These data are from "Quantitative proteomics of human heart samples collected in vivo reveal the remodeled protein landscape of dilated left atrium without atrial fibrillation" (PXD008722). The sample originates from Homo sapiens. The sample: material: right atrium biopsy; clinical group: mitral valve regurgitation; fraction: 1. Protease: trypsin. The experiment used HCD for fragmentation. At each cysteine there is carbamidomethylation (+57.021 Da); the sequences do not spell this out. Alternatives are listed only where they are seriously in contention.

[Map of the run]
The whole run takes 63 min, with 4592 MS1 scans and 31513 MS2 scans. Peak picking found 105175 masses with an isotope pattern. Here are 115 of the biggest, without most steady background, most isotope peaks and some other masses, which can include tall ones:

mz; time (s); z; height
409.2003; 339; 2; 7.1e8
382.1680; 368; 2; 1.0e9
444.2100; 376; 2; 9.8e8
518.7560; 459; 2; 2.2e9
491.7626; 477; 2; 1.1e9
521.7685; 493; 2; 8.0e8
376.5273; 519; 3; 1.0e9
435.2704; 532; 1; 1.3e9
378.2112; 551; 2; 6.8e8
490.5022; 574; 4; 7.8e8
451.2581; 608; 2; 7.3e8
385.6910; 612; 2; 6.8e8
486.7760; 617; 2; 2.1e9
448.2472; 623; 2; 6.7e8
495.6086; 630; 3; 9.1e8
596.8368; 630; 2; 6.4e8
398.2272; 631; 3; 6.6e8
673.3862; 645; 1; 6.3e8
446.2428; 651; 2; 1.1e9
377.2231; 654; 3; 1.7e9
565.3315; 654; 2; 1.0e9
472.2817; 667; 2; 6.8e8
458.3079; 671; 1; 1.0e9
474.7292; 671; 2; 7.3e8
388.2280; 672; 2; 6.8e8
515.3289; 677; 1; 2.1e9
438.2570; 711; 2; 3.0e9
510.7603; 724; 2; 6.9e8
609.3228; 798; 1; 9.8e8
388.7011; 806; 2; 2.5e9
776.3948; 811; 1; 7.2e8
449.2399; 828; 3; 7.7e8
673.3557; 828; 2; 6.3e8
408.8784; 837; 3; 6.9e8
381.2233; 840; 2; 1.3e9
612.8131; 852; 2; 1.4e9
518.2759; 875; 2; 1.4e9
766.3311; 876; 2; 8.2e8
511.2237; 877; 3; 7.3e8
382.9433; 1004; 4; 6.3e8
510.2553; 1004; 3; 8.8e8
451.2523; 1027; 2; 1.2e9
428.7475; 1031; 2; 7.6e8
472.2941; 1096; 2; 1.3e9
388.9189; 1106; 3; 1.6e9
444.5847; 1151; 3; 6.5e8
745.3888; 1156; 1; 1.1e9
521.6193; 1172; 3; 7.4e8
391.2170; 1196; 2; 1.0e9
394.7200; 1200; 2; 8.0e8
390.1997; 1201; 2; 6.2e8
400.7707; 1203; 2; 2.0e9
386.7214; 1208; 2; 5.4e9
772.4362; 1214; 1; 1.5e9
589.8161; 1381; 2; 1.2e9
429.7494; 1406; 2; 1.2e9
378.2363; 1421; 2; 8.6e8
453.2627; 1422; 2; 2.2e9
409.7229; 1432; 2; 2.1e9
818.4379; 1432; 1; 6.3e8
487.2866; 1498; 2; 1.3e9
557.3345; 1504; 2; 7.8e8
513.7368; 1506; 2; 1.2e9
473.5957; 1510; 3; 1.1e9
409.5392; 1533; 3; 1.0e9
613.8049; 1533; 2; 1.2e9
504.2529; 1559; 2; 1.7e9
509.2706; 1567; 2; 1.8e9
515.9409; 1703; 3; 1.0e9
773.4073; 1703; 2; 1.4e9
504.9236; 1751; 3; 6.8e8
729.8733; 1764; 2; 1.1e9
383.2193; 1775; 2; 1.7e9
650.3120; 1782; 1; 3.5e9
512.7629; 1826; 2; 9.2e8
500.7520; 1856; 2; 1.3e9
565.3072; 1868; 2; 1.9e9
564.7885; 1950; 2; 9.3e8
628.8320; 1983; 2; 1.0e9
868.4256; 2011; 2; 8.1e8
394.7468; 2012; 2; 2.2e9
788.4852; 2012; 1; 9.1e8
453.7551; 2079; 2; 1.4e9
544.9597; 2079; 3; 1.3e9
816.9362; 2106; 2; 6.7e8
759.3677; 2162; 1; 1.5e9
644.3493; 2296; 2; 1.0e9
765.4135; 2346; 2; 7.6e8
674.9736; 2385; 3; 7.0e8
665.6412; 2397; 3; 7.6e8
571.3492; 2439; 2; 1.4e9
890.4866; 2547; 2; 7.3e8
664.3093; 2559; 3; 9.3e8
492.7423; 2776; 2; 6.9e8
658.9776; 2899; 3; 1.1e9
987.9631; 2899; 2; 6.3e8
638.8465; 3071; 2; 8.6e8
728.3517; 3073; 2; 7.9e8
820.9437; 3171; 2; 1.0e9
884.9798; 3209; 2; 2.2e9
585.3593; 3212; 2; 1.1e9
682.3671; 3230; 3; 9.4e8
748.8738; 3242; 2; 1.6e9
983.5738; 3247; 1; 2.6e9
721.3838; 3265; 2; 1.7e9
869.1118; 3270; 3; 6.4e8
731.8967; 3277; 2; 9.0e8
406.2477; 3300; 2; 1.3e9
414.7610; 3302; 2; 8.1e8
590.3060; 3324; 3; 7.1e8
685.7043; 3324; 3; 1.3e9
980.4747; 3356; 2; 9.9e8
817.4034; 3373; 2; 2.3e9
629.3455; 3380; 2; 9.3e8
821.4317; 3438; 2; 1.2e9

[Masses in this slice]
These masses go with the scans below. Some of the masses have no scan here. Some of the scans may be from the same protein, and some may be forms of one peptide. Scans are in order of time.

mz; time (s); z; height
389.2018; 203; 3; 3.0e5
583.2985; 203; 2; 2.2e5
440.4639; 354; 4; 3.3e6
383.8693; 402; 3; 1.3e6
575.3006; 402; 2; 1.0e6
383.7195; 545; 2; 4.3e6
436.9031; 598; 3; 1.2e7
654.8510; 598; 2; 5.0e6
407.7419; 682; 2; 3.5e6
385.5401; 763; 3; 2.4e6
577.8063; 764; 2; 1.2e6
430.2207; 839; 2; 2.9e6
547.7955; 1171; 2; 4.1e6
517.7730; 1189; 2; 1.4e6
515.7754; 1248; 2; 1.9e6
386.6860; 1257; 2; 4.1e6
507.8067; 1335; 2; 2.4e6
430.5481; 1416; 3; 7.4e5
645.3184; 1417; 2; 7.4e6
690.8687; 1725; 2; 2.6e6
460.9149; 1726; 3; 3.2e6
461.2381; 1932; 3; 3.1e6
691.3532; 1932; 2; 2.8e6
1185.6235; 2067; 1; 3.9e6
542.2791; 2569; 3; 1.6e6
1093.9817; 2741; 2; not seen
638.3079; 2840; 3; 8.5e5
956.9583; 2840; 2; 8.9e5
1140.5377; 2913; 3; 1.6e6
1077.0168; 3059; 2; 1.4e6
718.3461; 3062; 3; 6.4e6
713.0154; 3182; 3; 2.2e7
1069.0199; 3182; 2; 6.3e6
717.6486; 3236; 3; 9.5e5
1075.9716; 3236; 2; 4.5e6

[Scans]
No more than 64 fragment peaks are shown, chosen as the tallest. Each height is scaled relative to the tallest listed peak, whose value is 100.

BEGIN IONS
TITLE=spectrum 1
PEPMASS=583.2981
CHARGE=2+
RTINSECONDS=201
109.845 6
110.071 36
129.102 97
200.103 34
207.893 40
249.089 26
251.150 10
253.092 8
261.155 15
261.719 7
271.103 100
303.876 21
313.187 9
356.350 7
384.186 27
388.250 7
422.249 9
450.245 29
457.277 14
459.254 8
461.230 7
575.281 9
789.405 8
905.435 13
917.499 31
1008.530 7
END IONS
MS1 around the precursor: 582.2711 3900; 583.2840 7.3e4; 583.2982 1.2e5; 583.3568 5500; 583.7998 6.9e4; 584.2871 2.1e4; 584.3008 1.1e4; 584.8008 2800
Proposed peptide: TM[+15.9949]KGSSTPVKN, 90%
Source protein: Dynactin subunit 6 (DCTN6, O00399)
Interpreted peaks: y2 +KN (261.16) | y4 +PV (457.28) | y8 (789.41) | y9 +K (917.50) | y9++ (459.25) | b2 +TM[+15.9949] (249.09) | b9 (905.44) | y9-H2O++ (450.25) | b3-CH4SO (313.19)

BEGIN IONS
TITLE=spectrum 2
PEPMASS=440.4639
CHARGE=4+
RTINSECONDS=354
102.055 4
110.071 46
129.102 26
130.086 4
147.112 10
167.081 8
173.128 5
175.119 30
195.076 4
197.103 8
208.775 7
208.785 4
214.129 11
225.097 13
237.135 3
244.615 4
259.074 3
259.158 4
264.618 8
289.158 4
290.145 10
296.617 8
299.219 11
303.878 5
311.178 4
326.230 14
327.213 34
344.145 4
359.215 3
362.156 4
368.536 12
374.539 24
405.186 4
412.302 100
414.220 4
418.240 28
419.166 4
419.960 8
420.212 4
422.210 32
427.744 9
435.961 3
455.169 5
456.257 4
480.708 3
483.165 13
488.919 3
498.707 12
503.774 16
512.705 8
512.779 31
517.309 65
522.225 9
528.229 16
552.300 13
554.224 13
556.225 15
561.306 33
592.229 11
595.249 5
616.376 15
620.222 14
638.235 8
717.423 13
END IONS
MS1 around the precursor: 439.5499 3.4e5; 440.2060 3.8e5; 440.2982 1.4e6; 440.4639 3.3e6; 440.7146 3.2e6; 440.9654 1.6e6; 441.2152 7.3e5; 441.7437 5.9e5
Proposed peptide: unknown

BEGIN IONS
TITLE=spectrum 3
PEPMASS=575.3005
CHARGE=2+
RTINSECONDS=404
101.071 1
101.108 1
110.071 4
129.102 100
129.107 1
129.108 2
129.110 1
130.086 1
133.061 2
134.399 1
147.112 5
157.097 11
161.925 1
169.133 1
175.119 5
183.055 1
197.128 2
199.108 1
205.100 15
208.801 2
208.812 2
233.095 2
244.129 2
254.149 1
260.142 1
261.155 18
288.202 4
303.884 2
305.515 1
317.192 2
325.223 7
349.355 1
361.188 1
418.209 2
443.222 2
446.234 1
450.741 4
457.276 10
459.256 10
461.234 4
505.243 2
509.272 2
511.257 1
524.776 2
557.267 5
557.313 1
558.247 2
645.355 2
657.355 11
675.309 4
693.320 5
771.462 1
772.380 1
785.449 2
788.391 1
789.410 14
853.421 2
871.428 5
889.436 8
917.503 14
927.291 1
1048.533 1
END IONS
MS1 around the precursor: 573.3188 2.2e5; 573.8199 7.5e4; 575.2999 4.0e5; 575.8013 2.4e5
Relative to scan 1, the neutral mass is about 16.00 Da lighter. The peaks in common include scan 1's y2, y4, y8, y9 and y9++. Shifted by that mass: scan 1's b2 to 233.10, b9 to 889.44.
Proposed peptide: TMKGSSTPVKN, 99%
Source protein: Dynactin subunit 6 (DCTN6, O00399)
Interpreted peaks: y1 +N (133.06) | y2 +K (261.16) | y4 +PV (457.28) | y6 +ST (645.36) | y8 +GS (789.41) | y9 +K (917.50) | y9++ (459.26) | y10 +M (1048.53) | y10++ (524.78) | b2 +TM (233.10) | b3 +K (361.19) | b4 +G (418.21) | b5 +S (505.24) | b7 +ST (693.32) | b9 +PV (889.44) | b10++ +K (509.27) | y2-NH3 (244.13) | y9-NH3++ (450.74) | b7-H2O (675.31) | b9-H2O (871.43) | a2 (205.10) | int(PVK) (325.22) | K immonium (101.11)

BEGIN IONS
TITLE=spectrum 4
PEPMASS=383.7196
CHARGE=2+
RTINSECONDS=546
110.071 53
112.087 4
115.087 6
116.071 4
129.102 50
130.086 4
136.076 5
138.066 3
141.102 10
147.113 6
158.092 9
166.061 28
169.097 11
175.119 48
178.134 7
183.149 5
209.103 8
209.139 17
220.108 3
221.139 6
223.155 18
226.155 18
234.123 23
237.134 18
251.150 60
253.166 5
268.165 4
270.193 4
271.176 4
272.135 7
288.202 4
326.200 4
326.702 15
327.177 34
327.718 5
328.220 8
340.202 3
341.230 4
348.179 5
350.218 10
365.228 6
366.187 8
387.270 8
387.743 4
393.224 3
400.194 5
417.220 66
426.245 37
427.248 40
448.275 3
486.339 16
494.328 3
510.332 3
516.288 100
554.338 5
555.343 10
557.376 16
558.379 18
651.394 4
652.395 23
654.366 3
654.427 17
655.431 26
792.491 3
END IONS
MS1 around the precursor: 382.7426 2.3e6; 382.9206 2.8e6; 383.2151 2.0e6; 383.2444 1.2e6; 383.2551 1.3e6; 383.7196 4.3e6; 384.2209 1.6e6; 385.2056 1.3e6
Proposed peptide: LHVGAGGR, 95%
Source protein: Latent-transforming growth factor beta-binding protein 3 (LTBP3, Q9NS15)
Interpreted peaks: y1 +R (175.12) | y5 (417.22) | y6 +V (516.29) | y7++ +H (327.18) | b2 +LH (251.15) | b3 +V (350.22) | y1-NH3 (158.09) | y3-NH3 (272.14) | y5-NH3 (400.19) | a2 (223.16) | int(HV-CO) (209.14) | int(HV) (237.13) | H immonium (110.07) | R-NH3 immonium (112.09)

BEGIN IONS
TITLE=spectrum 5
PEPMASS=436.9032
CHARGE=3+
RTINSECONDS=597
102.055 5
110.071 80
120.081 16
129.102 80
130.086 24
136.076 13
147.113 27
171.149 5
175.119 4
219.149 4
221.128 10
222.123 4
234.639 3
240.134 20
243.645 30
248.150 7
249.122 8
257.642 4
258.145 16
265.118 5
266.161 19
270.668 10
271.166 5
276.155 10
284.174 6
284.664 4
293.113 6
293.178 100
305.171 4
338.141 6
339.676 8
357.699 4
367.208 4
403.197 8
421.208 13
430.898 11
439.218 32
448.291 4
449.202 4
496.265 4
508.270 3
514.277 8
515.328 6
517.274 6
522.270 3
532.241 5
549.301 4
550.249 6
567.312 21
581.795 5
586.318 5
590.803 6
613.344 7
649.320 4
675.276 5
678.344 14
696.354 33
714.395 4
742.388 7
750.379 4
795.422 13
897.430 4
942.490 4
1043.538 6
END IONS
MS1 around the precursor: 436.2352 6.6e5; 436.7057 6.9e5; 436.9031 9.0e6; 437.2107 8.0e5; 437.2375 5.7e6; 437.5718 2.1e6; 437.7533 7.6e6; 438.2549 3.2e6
Proposed peptide: HKTFVEKYEK, 99%
Source protein: Hsp90 co-chaperone Cdc37 (CDC37, Q16543)
Interpreted peaks: y1 +K (147.11) | y2 +E (276.16) | y3 +Y (439.22) | y4 +K (567.31) | y5 +E (696.35) | y6 +V (795.42) | y7 +F (942.49) | y8 +T (1043.54) | y8++ (522.27) | y9++ +K (586.32) | b2 +HK (266.16) | b3 +T (367.21) | b4 +F (514.28) | b4++ (257.64) | b5 +V (613.34) | b6 +E (742.39) | b8++ +KY (517.27) | b9++ +E (581.80) | y1-H2O (129.10) | y1-NH3 (130.09) | y2-H2O (258.15) | y3-H2O (421.21) | y4-H2O (549.30) | y5-H2O (678.34) | y5-H2O++ (339.68) | b2-H2O (248.15) | b4-H2O (496.27) | b8-H2O++ (508.27) | a6 (714.40) | prec-H2O+++ (430.90) | int(TF-CO) (221.13) | int(TF) (249.12) | int(YE-CO) (265.12) | int(YE) (293.11) | int(EKYE) (550.25) | E immonium (102.06) | H immonium (110.07) | F immonium (120.08) | Y immonium (136.08)

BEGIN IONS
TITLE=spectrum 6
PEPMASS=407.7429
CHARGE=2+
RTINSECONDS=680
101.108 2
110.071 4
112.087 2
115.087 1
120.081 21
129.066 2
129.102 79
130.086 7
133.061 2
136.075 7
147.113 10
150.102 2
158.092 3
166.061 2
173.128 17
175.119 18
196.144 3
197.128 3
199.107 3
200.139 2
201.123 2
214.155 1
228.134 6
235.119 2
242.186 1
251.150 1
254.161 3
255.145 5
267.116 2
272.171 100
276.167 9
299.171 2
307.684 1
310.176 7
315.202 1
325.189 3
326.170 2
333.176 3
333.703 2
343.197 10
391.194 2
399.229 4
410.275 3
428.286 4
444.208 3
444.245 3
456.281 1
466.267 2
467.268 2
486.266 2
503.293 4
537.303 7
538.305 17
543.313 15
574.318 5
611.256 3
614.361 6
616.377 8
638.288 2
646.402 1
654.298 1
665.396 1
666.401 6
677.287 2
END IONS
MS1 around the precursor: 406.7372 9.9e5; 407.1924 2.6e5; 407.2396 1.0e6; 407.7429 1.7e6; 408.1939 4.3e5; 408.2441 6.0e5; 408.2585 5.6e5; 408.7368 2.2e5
Proposed peptide: SLKVDPR, 95%
Source protein: Hsp90 co-chaperone Cdc37 (CDC37, Q16543)
Interpreted peaks: y1 +R (175.12) | y2 +P (272.17) | y4 +VD (486.27) | y5 +K (614.36) | y5++ (307.68) | b2 +SL (201.12) | b4 +KV (428.29) | b5 +D (543.31) | y1-NH3 (158.09) | y2-H2O (254.16) | y2-NH3 (255.15) | y5-NH3++ (299.17) | b4-H2O (410.28) | a2 (173.13) | prec-NH3++ (399.23) | int(KVD) (343.20) | int(LKVD) (456.28) | K immonium (101.11) | R-NH3 immonium (112.09)

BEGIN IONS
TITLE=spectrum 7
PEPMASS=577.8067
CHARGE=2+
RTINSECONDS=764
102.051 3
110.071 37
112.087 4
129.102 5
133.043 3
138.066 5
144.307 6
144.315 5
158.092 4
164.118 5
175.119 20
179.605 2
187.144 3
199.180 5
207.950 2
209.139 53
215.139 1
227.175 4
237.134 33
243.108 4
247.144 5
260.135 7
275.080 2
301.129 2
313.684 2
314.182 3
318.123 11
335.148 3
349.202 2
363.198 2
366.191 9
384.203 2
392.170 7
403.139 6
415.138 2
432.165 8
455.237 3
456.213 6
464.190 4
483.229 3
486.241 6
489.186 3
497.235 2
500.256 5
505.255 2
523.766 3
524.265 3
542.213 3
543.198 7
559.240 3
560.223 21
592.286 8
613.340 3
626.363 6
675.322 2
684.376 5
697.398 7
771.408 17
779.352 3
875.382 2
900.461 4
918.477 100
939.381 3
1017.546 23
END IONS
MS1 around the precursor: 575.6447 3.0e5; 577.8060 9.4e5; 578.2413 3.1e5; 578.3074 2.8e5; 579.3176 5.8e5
Proposed peptide: HVFSAIHSTR, 99%
Source protein: Phosphorylase b kinase regulatory subunit alpha, liver isoform (PHKA2, P46019)
Interpreted peaks: y1 +R (175.12) | y3 +ST (363.20) | y4 +H (500.26) | y5 +I (613.34) | y6 +A (684.38) | y7 +S (771.41) | y8 +F (918.48) | y9 +V (1017.55) | b2 +HV (237.13) | b3 +F (384.20) | y1-NH3 (158.09) | y4-NH3 (483.23) | y8-H2O (900.46) | b3-H2O (366.19) | b5-H2O (524.27) | a2 (209.14) | int(VF) (247.14) | H immonium (110.07) | R-NH3 immonium (112.09)

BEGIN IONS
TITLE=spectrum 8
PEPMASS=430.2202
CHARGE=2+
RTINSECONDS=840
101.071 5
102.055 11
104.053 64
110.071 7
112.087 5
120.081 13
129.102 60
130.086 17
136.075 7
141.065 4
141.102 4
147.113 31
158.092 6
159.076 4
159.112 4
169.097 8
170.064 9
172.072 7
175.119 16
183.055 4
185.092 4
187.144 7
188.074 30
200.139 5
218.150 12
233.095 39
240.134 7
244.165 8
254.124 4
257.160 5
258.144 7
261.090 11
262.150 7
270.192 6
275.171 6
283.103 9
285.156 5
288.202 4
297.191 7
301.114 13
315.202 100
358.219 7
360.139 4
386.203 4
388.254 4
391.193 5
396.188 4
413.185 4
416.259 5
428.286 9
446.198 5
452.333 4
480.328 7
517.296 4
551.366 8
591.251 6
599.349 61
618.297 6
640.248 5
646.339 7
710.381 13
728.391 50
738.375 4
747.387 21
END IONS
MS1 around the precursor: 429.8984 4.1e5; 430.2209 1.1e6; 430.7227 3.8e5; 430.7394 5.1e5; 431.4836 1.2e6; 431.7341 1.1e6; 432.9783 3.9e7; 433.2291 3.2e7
Proposed peptide: MEGNLPAK, 99%
Source protein: G protein-activated inward rectifier potassium channel 1 (KCNJ3, P48549)
Interpreted peaks: y1 +K (147.11) | y2 +A (218.15) | y3 +P (315.20) | y4 +L (428.29) | y6 +GN (599.35) | y7 +E (728.39) | b2 +ME (261.09) | y1-H2O (129.10) | y1-NH3 (130.09) | y2-H2O (200.14) | y3-H2O (297.19) | y7-H2O (710.38) | a2 (233.10) | int(PA-CO) (141.10) | int(PA) (169.10) | int(GN) (172.07) | int(EGN-H2O) (283.10) | int(GNL) (285.16) | int(EGN) (301.11) | E immonium (102.06) | M immonium (104.05)

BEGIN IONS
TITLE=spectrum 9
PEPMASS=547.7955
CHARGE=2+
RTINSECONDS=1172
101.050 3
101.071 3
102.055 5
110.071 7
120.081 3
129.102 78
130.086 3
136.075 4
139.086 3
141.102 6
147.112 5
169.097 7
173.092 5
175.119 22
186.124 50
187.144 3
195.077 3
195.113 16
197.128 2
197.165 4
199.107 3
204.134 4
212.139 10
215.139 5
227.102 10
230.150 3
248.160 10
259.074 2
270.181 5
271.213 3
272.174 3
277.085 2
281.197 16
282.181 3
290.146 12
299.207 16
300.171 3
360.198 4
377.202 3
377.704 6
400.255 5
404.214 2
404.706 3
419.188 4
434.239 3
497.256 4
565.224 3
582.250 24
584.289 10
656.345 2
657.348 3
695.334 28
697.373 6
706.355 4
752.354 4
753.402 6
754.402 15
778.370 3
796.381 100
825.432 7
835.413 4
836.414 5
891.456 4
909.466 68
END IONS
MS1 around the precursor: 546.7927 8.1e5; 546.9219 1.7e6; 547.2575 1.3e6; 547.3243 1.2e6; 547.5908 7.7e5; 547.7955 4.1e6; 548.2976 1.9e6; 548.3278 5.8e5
Proposed peptide: GKITLYEDR, 99%
Source protein: Gamma-crystallin D (CRYGD, P07320)
Interpreted peaks: y1 +R (175.12) | y2 +D (290.15) | y3 +E (419.19) | y4 +Y (582.25) | y5 +L (695.33) | y6 +T (796.38) | y7 +I (909.47) | b2 +GK (186.12) | b3 +I (299.21) | b4 +T (400.26) | y4-NH3 (565.22) | y6-H2O (778.37) | y7-H2O (891.46) | b2-NH3 (169.10) | b3-H2O (281.20) | b3-NH3 (282.18) | a3 (271.21) | int(IT-CO) (187.14) | int(IT-H2O) (197.13) | int(IT) (215.14) | E immonium (102.06) | Y immonium (136.08)

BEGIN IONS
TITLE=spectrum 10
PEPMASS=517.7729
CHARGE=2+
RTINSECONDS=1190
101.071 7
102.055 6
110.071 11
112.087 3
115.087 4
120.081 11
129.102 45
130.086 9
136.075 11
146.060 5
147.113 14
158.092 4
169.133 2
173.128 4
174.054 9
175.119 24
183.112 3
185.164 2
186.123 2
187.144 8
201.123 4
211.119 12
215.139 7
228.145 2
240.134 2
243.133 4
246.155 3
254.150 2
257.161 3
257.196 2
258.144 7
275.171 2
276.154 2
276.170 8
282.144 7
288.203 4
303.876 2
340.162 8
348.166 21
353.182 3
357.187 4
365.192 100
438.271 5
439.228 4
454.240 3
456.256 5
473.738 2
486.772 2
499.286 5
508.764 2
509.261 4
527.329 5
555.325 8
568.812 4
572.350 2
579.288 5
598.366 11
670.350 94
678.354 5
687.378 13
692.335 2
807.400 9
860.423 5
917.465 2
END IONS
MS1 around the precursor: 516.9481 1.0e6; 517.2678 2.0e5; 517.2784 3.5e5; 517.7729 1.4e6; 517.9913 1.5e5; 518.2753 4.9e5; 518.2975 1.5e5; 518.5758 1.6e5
Proposed peptide: AREVVDW[+3.9949]R, 90%
Source protein: Translation initiation factor IF-2, mitochondrial (MTIF2, P46199)
Interpreted peaks: y1 +R (175.12) | y2 +W[+3.9949] (365.19) | y4 +VD (579.29) | y5 +V (678.35) | y6 +E (807.40) | b2 +AR (228.15) | b3 +E (357.19) | b4 +V (456.26) | b5 +V (555.33) | b6 +D (670.35) | b7 +W[+3.9949] (860.42) | y1-NH3 (158.09) | y2-NH3 (348.17) | y7-NH3++ (473.74) | b2-NH3 (211.12) | b3-NH3 (340.16) | b4-NH3 (439.23) | a5 (527.33) | prec-H2O++ (508.76) | prec-NH3++ (509.26) | E immonium (102.06) | R-NH3 immonium (112.09)

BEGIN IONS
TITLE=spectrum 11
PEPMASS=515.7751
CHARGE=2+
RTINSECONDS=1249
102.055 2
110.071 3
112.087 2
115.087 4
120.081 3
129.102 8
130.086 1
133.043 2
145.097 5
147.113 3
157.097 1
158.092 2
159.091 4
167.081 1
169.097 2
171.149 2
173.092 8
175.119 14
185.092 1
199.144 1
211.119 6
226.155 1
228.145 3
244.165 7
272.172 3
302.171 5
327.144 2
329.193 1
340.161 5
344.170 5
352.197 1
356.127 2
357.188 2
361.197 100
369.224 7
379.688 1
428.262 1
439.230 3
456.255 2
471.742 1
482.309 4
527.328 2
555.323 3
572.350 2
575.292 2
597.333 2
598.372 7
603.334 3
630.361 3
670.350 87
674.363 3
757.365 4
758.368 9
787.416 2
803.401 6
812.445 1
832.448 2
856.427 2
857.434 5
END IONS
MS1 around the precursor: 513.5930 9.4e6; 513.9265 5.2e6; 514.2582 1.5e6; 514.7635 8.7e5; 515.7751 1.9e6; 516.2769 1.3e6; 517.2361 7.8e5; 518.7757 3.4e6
Against scan 10, this peptide measures about 4.00 Da lighter. The peaks in common include scan 10's b2, b3, b4, b5, b6 and y1. Shifted by that mass: scan 10's b7 to 856.43, y2 to 361.20, y4 to 575.29, y5 to 674.36, y6 to 803.40.
Proposed peptide: AREVVDWR, 99%
Source protein: Translation initiation factor IF-2, mitochondrial (MTIF2, P46199)
Interpreted peaks: y1 +R (175.12) | y2 +W (361.20) | y4 +VD (575.29) | y5 +V (674.36) | y6 +E (803.40) | b2 +AR (228.15) | b3 +E (357.19) | b4 +V (456.26) | b5 +V (555.32) | b6 +D (670.35) | b7 +W (856.43) | y1-NH3 (158.09) | y2-NH3 (344.17) | y7-NH3++ (471.74) | b2-NH3 (211.12) | b3-NH3 (340.16) | b4-NH3 (439.23) | a3 (329.19) | a4 (428.26) | a5 (527.33) | int(VV-CO) (171.15) | int(VV) (199.14) | E immonium (102.06) | R-NH3 immonium (112.09) | W immonium (159.09)

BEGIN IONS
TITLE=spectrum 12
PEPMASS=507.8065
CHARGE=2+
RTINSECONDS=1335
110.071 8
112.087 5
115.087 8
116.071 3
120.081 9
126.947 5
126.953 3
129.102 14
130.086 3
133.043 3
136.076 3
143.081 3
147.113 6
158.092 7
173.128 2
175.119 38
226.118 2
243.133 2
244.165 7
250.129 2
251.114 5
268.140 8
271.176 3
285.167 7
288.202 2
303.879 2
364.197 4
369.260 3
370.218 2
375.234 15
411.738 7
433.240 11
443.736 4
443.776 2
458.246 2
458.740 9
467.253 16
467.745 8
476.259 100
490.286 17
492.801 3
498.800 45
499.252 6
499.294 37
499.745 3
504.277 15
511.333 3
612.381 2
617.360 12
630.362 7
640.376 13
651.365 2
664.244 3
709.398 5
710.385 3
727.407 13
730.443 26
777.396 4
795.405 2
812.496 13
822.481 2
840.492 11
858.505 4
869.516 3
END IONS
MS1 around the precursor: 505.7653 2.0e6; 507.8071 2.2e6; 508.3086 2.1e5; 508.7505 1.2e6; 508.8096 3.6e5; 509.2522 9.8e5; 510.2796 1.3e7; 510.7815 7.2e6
Proposed peptide: QRLIESLR, 50%; or QRLLESLR, 50%
The sequence fits with Ile and with Leu.
Source protein: Vacuolar protein sorting-associated protein 37A (VPS37A, Q8NEZ2) (or a close relative)
Interpreted peaks, assuming the first: y1 +R (175.12) | y2 +L (288.20) | y3 +S (375.23) | y4 +E (504.28) | y5 +I (617.36) | y6 +L (730.44) | y7++ +R (443.78) | b2 +QR (285.17) | b4 +LI (511.33) | b5 +E (640.38) | b6 +S (727.41) | b7 +L (840.49) | y1-NH3 (158.09) | y2-NH3 (271.18) | y7-NH3 (869.52) | b2-NH3 (268.14) | b6-H2O (709.40) | b6-NH3 (710.39) | b7-H2O (822.48) | a5 (612.38) | a7 (812.50) | prec-H2O++ (498.80) | prec-NH3++ (499.29) | int(IE) (243.13) | R-NH3 immonium (112.09)

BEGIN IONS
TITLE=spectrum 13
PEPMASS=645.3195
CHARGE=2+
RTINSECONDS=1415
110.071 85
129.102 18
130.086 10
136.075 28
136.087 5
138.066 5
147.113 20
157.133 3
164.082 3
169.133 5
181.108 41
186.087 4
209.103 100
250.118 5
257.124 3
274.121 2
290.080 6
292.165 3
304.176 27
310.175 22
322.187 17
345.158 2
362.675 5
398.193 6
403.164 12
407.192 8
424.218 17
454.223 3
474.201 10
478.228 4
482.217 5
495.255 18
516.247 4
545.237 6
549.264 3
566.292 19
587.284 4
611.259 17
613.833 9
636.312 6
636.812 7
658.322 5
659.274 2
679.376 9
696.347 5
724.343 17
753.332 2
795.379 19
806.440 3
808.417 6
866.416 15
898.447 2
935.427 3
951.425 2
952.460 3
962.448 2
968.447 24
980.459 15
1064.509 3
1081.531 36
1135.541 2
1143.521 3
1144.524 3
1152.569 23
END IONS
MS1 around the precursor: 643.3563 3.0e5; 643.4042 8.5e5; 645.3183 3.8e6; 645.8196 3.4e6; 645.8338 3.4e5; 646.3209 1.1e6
Proposed peptide: HAICEIAANYK, 99%
Source protein: Isoform 2 of Spectrin beta chain, erythrocytic (SPTB, P11277-2)
Interpreted peaks: y1 +K (147.11) | y2 +Y (310.18) | y3 +N (424.22) | y4 +A (495.26) | y5 +A (566.29) | y6 +I (679.38) | y7 +E (808.42) | y8 +C (968.45) | y9 +I (1081.53) | y10 +A (1152.57) | b2 +HA (209.10) | b3 +I (322.19) | b4 +C (482.22) | b5 +E (611.26) | b6 +I (724.34) | b6++ (362.68) | b7 +A (795.38) | b7++ (398.19) | b8 +A (866.42) | b9 +N (980.46) | b10 +Y (1143.52) | y1-H2O (129.10) | y1-NH3 (130.09) | y2-H2O (292.17) | y3-NH3 (407.19) | y4-NH3 (478.23) | y5-NH3 (549.26) | y8-NH3 (951.43) | y9-NH3 (1064.51) | y10-NH3 (1135.54) | b3-H2O (304.18) | b9-H2O (962.45) | a2 (181.11) | a4 (454.22) | a6 (696.35) | a9 (952.46) | prec-H2O++ (636.31) | int(AN) (186.09) | int(AAN) (257.12) | int(IC) (274.12) | int(CE) (290.08) | int(AIC) (345.16) | int(ICE) (403.16) | int(AICE) (474.20) | int(ICEI) (516.25) | H immonium (110.07) | Y immonium (136.08) | prec-H2O++ isotope (636.81) | b10 isotope (1144.52)

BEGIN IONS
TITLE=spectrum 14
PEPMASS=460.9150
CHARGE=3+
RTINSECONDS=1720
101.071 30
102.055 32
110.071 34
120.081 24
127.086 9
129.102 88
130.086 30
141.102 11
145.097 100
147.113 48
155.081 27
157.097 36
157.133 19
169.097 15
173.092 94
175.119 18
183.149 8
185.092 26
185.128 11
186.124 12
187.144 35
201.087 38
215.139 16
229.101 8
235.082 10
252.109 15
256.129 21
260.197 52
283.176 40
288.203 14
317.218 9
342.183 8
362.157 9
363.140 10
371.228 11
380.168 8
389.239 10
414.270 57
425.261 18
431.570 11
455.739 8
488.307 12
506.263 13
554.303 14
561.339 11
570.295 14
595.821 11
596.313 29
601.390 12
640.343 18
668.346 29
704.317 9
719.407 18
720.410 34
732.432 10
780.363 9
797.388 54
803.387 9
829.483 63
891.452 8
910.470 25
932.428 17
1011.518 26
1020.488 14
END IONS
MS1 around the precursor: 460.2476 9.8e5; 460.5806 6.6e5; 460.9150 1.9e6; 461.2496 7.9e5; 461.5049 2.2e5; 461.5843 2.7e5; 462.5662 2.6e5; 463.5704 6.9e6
Proposed peptide: TAQNHPMLVELK, 99%
Source protein: U6 snRNA-associated Sm-like protein LSm4 (LSM4, Q9Y4Z0)
Interpreted peaks: y1 +K (147.11) | y2 +L (260.20) | y3 +E (389.24) | y4 +V (488.31) | y5 +L (601.39) | y6 +M (732.43) | y7 +P (829.48) | y11++ (640.34) | b2 +TA (173.09) | y1-H2O (129.10) | y1-NH3 (130.09) | y3-H2O (371.23) | y10-H2O++ (595.82) | y10-NH3++ (596.31) | b2-H2O (155.08) | a2 (145.10) | int(PML) (342.18) | int(QNH) (380.17) | int(PMLVE) (570.30) | Q immonium (101.07) | E immonium (102.06) | H immonium (110.07)

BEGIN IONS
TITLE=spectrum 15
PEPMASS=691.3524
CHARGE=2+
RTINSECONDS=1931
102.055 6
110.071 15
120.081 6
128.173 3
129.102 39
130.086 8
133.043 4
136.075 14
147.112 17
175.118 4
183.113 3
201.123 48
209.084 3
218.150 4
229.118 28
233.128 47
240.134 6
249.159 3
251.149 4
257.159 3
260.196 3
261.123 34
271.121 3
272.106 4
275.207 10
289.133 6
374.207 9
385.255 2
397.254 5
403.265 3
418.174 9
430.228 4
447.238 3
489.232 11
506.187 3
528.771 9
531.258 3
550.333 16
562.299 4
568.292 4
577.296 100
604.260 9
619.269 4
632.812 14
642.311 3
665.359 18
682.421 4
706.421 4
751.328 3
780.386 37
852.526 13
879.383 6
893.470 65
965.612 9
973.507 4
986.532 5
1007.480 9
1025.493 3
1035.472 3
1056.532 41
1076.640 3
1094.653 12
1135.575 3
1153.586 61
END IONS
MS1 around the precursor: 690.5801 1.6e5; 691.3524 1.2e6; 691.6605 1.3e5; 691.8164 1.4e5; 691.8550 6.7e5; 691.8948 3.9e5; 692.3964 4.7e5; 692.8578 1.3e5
Proposed peptide: VQ[+0.9840]PYLDDFQKK, 98%
Source protein: Apolipoprotein A-I (APOA1, P02647)
Interpreted peaks: y1 +K (147.11) | y2 +K (275.21) | y3 +Q (403.27) | y4 +F (550.33) | y5 +D (665.36) | y6 +D (780.39) | y7 +L (893.47) | y7++ (447.24) | y8 +Y (1056.53) | y8++ (528.77) | y9 +P (1153.59) | y9++ (577.30) | b2 +VQ[+0.9840] (229.12) | b4 +PY (489.23) | y1-H2O (129.10) | y1-NH3 (130.09) | y3-H2O (385.26) | y9-H2O (1135.58) | y9-H2O++ (568.29) | y10-H2O++ (632.81) | a2 (201.12) | int(PY-CO) (233.13) | int(QK) (257.16) | int(PY) (261.12) | int(PYL) (374.21) | int(DDFQ) (506.19) | int(PYLDD) (604.26) | int(PYLDDF) (751.33) | F immonium (120.08) | Y immonium (136.08)

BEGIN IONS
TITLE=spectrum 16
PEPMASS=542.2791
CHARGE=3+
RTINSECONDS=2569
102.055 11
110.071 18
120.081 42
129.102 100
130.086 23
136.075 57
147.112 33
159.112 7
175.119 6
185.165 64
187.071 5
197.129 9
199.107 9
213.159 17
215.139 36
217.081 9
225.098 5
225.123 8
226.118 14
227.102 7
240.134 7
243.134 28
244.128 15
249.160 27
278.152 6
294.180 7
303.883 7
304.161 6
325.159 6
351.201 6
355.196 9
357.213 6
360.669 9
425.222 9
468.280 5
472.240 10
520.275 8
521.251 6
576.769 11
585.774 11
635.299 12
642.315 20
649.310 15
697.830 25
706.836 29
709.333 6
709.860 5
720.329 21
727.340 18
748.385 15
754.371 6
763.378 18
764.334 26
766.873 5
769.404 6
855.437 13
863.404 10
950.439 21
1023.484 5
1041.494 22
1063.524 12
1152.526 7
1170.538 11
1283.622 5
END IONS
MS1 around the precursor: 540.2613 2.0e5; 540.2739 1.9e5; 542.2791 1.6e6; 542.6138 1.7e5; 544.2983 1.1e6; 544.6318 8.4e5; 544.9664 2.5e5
Proposed peptide: VLELEGEKGEW[+3.9949]GFK, 85%
Source protein: COP9 signalosome complex subunit 2 (COPS2, P61201)
Interpreted peaks: y1 +K (147.11) | y2 +F (294.18) | y3 +G (351.20) | y6 +GEW[+3.9949] (727.34) | y7 +K (855.44) | y9 +GE (1041.49) | y9++ (521.25) | y10 +E (1170.54) | y10++ (585.77) | y11 +L (1283.62) | y11++ (642.32) | y12++ +E (706.84) | y13++ +L (763.38) | b2 +VL (213.16) | y1-H2O (129.10) | y1-NH3 (130.09) | y6-H2O (709.33) | y9-H2O (1023.48) | y10-H2O (1152.53) | y10-H2O++ (576.77) | y12-H2O++ (697.83) | y13-H2O++ (754.37) | a2 (185.17) | int(EG) (187.07) | int(LE-CO) (215.14) | int(LE-H2O) (225.12) | int(LE) (243.13) | E immonium (102.06) | F immonium (120.08)

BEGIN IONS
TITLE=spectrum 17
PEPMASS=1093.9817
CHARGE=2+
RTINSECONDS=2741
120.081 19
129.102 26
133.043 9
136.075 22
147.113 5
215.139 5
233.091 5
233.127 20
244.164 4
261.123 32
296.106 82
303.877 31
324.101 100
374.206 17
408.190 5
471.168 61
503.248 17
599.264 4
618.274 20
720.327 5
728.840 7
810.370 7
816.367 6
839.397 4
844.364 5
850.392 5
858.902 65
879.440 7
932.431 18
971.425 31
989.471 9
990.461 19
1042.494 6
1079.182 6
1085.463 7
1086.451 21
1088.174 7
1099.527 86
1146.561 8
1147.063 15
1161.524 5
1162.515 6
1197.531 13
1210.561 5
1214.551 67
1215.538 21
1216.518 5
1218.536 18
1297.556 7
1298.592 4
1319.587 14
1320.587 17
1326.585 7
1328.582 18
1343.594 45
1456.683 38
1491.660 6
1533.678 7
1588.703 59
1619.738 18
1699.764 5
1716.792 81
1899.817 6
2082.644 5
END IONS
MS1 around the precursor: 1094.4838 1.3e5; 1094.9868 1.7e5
Proposed peptide: CYFPYLEN[+0.9840]GYNQNYGRK, 99%
Source protein: Complement factor H (CFH, P08603) (or a close relative)
Interpreted peaks: y1 +K (147.11) | y7 (879.44) | y8 +Y (1042.49) | y9 +G (1099.53) | y10 +N[+0.9840] (1214.55) | y11 +E (1343.59) | y12 +L (1456.68) | y12++ (728.84) | y13 +Y (1619.74) | y13++ (810.37) | y14 +P (1716.79) | y14++ (858.90) | y15++ +F (932.43) | b2 +CY (324.10) | b3 +F (471.17) | b6 +PYL (844.36) | y1-H2O (129.10) | y10-NH3 (1197.53) | y10-NH3++ (599.26) | y11-NH3 (1326.59) | y12-NH3++ (720.33) | y14-NH3 (1699.76) | y14-NH3++ (850.39) | a1 (133.04) | a2 (296.11) | a6 (816.37) | prec-NH3++ (1085.46) | int(PY-CO) (233.13) | int(PY) (261.12) | int(PYL) (374.21) | int(YFP) (408.19) | int(PYLE) (503.25) | int(PYLEN[+0.9840]) (618.27) | F immonium (120.08) | Y immonium (136.08)

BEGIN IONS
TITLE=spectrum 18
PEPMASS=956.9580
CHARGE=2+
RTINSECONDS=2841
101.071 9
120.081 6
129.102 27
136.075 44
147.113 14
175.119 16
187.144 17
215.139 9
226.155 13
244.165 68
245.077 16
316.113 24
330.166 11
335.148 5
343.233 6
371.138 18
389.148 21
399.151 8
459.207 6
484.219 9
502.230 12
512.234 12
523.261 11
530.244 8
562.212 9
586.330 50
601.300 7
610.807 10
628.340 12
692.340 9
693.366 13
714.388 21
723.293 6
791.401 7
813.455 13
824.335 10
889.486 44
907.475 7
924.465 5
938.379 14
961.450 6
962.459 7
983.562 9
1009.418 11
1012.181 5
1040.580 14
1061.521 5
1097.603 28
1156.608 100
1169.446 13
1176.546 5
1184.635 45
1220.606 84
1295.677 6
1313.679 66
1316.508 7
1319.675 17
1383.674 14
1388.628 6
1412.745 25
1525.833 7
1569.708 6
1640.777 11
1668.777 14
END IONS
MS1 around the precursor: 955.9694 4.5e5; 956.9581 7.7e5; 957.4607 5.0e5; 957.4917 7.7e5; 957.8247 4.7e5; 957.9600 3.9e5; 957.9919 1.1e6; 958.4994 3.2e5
Proposed peptide: TIDEAYPSM[+15.9949]PVGITGW[+3.9949]R, 85%
Source protein: Translation initiation factor IF-2, mitochondrial (MTIF2, P46199)
Interpreted peaks: y1 +R (175.12) | y4 +TGW[+3.9949] (523.26) | y6 +GI (693.37) | y8 +PV (889.49) | y11 +PSM[+15.9949] (1220.61) | y11++ (610.81) | y12 +Y (1383.67) | y12++ (692.34) | b2 +TI (215.14) | b3 +D (330.17) | b4 +E (459.21) | b5 +A (530.24) | y11-CH4SO (1156.61) | y12-CH4SO (1319.68) | b5-H2O (512.23) | a2 (187.14) | int(DEA) (316.11) | Y immonium (136.08)

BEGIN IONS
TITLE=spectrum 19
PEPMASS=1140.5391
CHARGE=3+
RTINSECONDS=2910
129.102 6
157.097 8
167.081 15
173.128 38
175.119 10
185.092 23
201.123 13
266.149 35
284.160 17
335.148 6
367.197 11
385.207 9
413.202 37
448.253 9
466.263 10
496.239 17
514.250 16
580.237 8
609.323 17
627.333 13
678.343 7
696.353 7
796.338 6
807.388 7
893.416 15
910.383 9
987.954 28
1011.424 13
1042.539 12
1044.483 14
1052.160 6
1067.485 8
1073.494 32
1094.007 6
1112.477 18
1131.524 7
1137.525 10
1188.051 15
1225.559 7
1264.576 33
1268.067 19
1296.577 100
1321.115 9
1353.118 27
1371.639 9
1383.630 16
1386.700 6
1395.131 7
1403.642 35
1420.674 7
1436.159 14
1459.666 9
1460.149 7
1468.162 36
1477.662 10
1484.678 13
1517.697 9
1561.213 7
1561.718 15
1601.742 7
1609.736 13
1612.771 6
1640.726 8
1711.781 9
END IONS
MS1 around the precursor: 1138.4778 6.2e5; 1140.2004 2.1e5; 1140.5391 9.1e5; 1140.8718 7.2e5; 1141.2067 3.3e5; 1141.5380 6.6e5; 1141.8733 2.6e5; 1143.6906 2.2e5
Proposed peptide: no reliable match

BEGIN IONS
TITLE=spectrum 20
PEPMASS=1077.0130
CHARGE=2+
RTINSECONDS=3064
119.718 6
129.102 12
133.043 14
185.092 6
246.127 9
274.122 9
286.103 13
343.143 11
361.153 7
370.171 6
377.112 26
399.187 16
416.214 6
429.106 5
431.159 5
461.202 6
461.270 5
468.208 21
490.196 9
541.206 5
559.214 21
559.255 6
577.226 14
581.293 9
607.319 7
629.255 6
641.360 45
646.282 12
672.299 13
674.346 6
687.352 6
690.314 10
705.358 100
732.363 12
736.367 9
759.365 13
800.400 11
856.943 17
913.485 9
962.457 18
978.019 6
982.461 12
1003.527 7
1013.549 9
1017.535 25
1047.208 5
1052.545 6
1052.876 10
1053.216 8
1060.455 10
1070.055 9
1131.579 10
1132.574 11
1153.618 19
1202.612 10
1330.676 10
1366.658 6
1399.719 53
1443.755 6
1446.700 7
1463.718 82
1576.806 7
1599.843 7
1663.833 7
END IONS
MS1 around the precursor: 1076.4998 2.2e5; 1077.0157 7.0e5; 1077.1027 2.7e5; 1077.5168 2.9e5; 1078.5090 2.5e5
Proposed peptide: TDCLSLPSFENAIPM[+15.9949]GEKK, 99%
Source protein: Complement factor H (CFH, P08603)
Interpreted peaks: y4 (461.27) | y6 +PM[+15.9949] (705.36) | y9 +NAI (1003.53) | y10 +E (1132.57) | y12 +SF (1366.66) | y13 +P (1463.72) | y13++ (732.36) | y14 +L (1576.81) | y15 +S (1663.83) | b3 +TDC (377.11) | b4 +L (490.20) | b5 +S (577.23) | b6 +L (690.31) | y1-H2O (129.10) | y6-CH4SO (641.36) | y6-H2O (687.35) | y13-CH4SO (1399.72) | y13-NH3 (1446.70) | y15-CH4SO (1599.84) | b5-H2O (559.21) | b6-H2O (672.30) | int(CLS-H2O) (343.14) | int(CLS) (361.15) | int(PM[+15.9949]GE) (431.16) | int(PSFE) (461.20) | int(PM[+15.9949]GEK) (559.26) | int(PSFENA) (646.28) | C(cam) immonium (133.04)

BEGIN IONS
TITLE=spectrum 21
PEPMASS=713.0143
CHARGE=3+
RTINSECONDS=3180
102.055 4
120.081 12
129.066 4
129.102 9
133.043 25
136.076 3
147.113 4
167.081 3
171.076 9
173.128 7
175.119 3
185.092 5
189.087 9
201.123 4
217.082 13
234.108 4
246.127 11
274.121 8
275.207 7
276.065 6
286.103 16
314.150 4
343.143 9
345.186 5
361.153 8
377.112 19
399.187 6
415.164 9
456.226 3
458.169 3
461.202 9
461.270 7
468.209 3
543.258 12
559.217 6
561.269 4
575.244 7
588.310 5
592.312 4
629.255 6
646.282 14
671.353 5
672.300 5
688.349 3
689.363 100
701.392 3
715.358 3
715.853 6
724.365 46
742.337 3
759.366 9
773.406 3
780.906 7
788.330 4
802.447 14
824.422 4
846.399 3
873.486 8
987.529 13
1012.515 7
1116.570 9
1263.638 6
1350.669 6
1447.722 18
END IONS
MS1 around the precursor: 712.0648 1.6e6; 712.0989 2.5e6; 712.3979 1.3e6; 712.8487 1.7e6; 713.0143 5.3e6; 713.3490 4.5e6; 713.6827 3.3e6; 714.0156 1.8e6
Against scan 20, the neutral mass is about 15.99 Da lighter. Shared peaks include scan 20's b3 and y4. Shifted by that mass: that scan's y6 to 689.36, y9 to 987.53, y10 to 1116.57, y12 to 1350.67, y13 to 1447.72.
Proposed peptide: TDCLSLPSFENAIPMGEKK, 99%
Source protein: Complement factor H (CFH, P08603)
Interpreted peaks: y1 +K (147.11) | y2 +K (275.21) | y4 +GE (461.27) | y5 +M (592.31) | y6 +P (689.36) | y6++ (345.19) | y7 +I (802.45) | y8 +A (873.49) | y9 +N (987.53) | y10 +E (1116.57) | y11 +F (1263.64) | y12 +S (1350.67) | y13 +P (1447.72) | y13++ (724.37) | y14++ +L (780.91) | y15++ +S (824.42) | b2 +TD (217.08) | b3 +C (377.11) | y1-H2O (129.10) | y6-H2O (671.35) | y13-H2O++ (715.36) | y13-NH3++ (715.85) | b5-H2O (559.22) | b6-H2O (672.30) | a2 (189.09) | int(PS-H2O) (167.08) | int(LS-CO) (173.13) | int(PS) (185.09) | int(LS) (201.12) | int(CL-CO) (246.13) | int(CL) (274.12) | int(DC) (276.07) | int(CLS-H2O) (343.14) | int(CLS) (361.15) | int(PMGE) (415.16) | int(PSFE) (461.20) | int(PMGEK) (543.26) | int(PSFEN) (575.24) | int(PSFENA) (646.28) | E immonium (102.06) | F immonium (120.08) | C(cam) immonium (133.04)

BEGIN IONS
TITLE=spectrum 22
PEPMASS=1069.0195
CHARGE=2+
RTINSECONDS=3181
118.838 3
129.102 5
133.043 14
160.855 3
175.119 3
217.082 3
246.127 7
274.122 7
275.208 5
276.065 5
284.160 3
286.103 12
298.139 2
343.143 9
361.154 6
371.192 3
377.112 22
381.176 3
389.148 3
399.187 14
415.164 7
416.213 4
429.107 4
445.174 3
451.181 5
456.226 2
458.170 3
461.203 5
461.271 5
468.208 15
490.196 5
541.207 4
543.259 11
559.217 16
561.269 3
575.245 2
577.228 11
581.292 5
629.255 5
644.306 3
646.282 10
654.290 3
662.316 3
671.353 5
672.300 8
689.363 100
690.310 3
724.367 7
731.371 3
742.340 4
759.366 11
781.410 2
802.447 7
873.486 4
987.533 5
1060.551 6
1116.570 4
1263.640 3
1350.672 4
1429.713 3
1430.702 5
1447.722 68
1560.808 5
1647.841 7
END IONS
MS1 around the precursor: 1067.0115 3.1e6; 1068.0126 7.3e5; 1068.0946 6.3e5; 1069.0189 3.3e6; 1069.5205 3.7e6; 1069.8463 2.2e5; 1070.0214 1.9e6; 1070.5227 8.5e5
The same neutral mass as scan 21, in a different charge state and at about the same time. The peaks in common include scan 21's y7, y8, y9, y10, y11, y12, y13 and y13++.
Proposed peptide: TDCLSLPSFENAIPMGEKK, 99%
Source protein: Complement factor H (CFH, P08603)
Interpreted peaks: y2 +KK (275.21) | y4 +GE (461.27) | y6 +PM (689.36) | y7 +I (802.45) | y8 +A (873.49) | y9 +N (987.53) | y10 +E (1116.57) | y11 +F (1263.64) | y12 +S (1350.67) | y13 +P (1447.72) | y13++ (724.37) | y14 +L (1560.81) | y15 +S (1647.84) | b2 +TD (217.08) | b3 +C (377.11) | b4 +L (490.20) | b5 +S (577.23) | b6 +L (690.31) | y1-H2O (129.10) | y6-H2O (671.35) | y13-H2O (1429.71) | y13-NH3 (1430.70) | b5-H2O (559.22) | b6-H2O (672.30) | a6 (662.32) | int(CL-CO) (246.13) | int(CL) (274.12) | int(DC) (276.07) | int(CLS-H2O) (343.14) | int(CLS) (361.15) | int(DCL) (389.15) | int(PMGE) (415.16) | int(PSFE) (461.20) | int(PMGEK) (543.26) | int(PSFEN) (575.25) | int(PSFENA) (646.28) | C(cam) immonium (133.04)

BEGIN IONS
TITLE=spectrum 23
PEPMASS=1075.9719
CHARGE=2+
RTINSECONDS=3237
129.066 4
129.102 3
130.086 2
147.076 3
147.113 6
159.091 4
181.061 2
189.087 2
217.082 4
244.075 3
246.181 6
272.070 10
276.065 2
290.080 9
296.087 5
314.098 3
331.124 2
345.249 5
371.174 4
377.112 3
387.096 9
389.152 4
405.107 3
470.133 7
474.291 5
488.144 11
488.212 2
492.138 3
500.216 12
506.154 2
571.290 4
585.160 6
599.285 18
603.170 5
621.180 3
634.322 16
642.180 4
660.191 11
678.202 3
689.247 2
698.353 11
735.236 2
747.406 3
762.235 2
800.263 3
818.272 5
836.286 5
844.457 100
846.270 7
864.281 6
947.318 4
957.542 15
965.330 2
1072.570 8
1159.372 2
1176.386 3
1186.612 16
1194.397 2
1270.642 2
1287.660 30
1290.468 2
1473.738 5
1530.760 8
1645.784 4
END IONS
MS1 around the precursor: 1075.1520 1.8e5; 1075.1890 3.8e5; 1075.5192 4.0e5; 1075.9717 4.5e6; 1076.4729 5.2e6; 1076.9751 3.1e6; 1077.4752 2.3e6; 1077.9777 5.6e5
Proposed peptide: ECDTDGWTNDIPICEVVK, 99%
Source protein: Complement factor H (CFH, P08603)
Interpreted peaks: y1 +K (147.11) | y2 +V (246.18) | y3 +V (345.25) | y4 +E (474.29) | y5 +C (634.32) | y6 +I (747.41) | y7 +P (844.46) | y8 +I (957.54) | y9 +D (1072.57) | y10 +N (1186.61) | y11 +T (1287.66) | y12 +W (1473.74) | y13 +G (1530.76) | y14 +D (1645.78) | b2 +EC (290.08) | b3 +D (405.11) | b4 +T (506.15) | b5 +D (621.18) | b6 +G (678.20) | b7 +W (864.28) | b8 +T (965.33) | b10 +ND (1194.40) | y1-H2O (129.10) | y1-NH3 (130.09) | y11-NH3 (1270.64) | b2-H2O (272.07) | b3-H2O (387.10) | b4-H2O (488.14) | b5-H2O (603.17) | b6-H2O (660.19) | b7-H2O (846.27) | b8-H2O (947.32) | b10-H2O (1176.39) | a3 (377.11) | a7 (836.29) | int(DT-CO) (189.09) | int(DT) (217.08) | int(CD) (276.07) | int(TND) (331.12) | int(PIC) (371.17) | int(CDTD) (492.14) | int(PICE) (500.22) | int(PICEV) (599.29) | int(PICEVV) (698.35) | W immonium (159.09)

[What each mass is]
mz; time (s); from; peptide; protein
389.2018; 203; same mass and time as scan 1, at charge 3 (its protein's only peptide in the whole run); TM[+15.9949]KGSSTPVKN; DCTN6 (rests on one peptide)
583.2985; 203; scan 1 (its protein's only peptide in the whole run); TM[+15.9949]KGSSTPVKN; DCTN6 (rests on one peptide)
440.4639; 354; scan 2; unknown; -
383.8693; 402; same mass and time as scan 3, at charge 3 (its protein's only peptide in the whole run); TMKGSSTPVKN; DCTN6 (rests on one peptide)
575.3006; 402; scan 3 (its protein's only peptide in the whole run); TMKGSSTPVKN; DCTN6 (rests on one peptide)
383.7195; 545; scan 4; LHVGAGGR; LTBP3
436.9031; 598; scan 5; HKTFVEKYEK; CDC37
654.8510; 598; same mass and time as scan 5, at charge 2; HKTFVEKYEK; CDC37
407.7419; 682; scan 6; SLKVDPR; CDC37
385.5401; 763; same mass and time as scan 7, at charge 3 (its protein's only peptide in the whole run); HVFSAIHSTR; PHKA2 (rests on one peptide)
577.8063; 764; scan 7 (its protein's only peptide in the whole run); HVFSAIHSTR; PHKA2 (rests on one peptide)
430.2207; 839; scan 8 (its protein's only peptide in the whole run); MEGNLPAK; KCNJ3 (rests on one peptide)
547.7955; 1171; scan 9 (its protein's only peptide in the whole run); GKITLYEDR; CRYGD (rests on one peptide)
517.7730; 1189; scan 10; AREVVDW[+3.9949]R; MTIF2
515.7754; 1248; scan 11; AREVVDWR; MTIF2
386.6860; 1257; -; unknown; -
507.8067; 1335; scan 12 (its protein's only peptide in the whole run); QRLIESLR (I or L uncertain); VPS37A (or a close relative) (rests on one peptide)
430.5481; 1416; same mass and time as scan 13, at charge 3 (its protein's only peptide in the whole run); HAICEIAANYK; SPTB (rests on one peptide)
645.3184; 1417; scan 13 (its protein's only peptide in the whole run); HAICEIAANYK; SPTB (rests on one peptide)
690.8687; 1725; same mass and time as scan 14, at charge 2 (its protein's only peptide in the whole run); TAQNHPMLVELK; LSM4 (rests on one peptide)
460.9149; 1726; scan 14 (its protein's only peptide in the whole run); TAQNHPMLVELK; LSM4 (rests on one peptide)
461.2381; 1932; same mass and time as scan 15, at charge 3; VQ[+0.9840]PYLDDFQKK; APOA1
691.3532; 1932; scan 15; VQ[+0.9840]PYLDDFQKK; APOA1
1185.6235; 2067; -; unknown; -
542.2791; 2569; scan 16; VLELEGEKGEW[+3.9949]GFK; COPS2
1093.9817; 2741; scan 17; CYFPYLEN[+0.9840]GYNQNYGRK; CFH (or a close relative)
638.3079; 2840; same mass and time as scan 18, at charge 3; TIDEAYPSM[+15.9949]PVGITGW[+3.9949]R; MTIF2
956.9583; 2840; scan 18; TIDEAYPSM[+15.9949]PVGITGW[+3.9949]R; MTIF2
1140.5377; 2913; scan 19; unknown; -
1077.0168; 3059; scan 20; TDCLSLPSFENAIPM[+15.9949]GEKK; CFH
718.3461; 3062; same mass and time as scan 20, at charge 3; TDCLSLPSFENAIPM[+15.9949]GEKK; CFH
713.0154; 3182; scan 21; TDCLSLPSFENAIPMGEKK; CFH
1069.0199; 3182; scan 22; TDCLSLPSFENAIPMGEKK; CFH
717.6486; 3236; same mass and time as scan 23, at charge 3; ECDTDGWTNDIPICEVVK; CFH
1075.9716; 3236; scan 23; ECDTDGWTNDIPICEVVK; CFH

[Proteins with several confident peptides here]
- Scans 5 and 6: 2 peptides of Hsp90 co-chaperone Cdc37 (CDC37, Q16543). These scans cover residues 148-157 and 225-231 of its 378 residues.
- Scans 10, 11 and 18: 2 peptides of Translation initiation factor IF-2, mitochondrial (MTIF2, P46199). These scans cover residues 406-422 and 440-447 of its 727 residues.
- Scans 17, 20, 21, 22 and 23: 3 peptides of Complement factor H (CFH, P08603). These scans cover residues 128-145, 389-405 and 987-1005 of its 1231 residues. 1 of the peptides could also come from a close relative.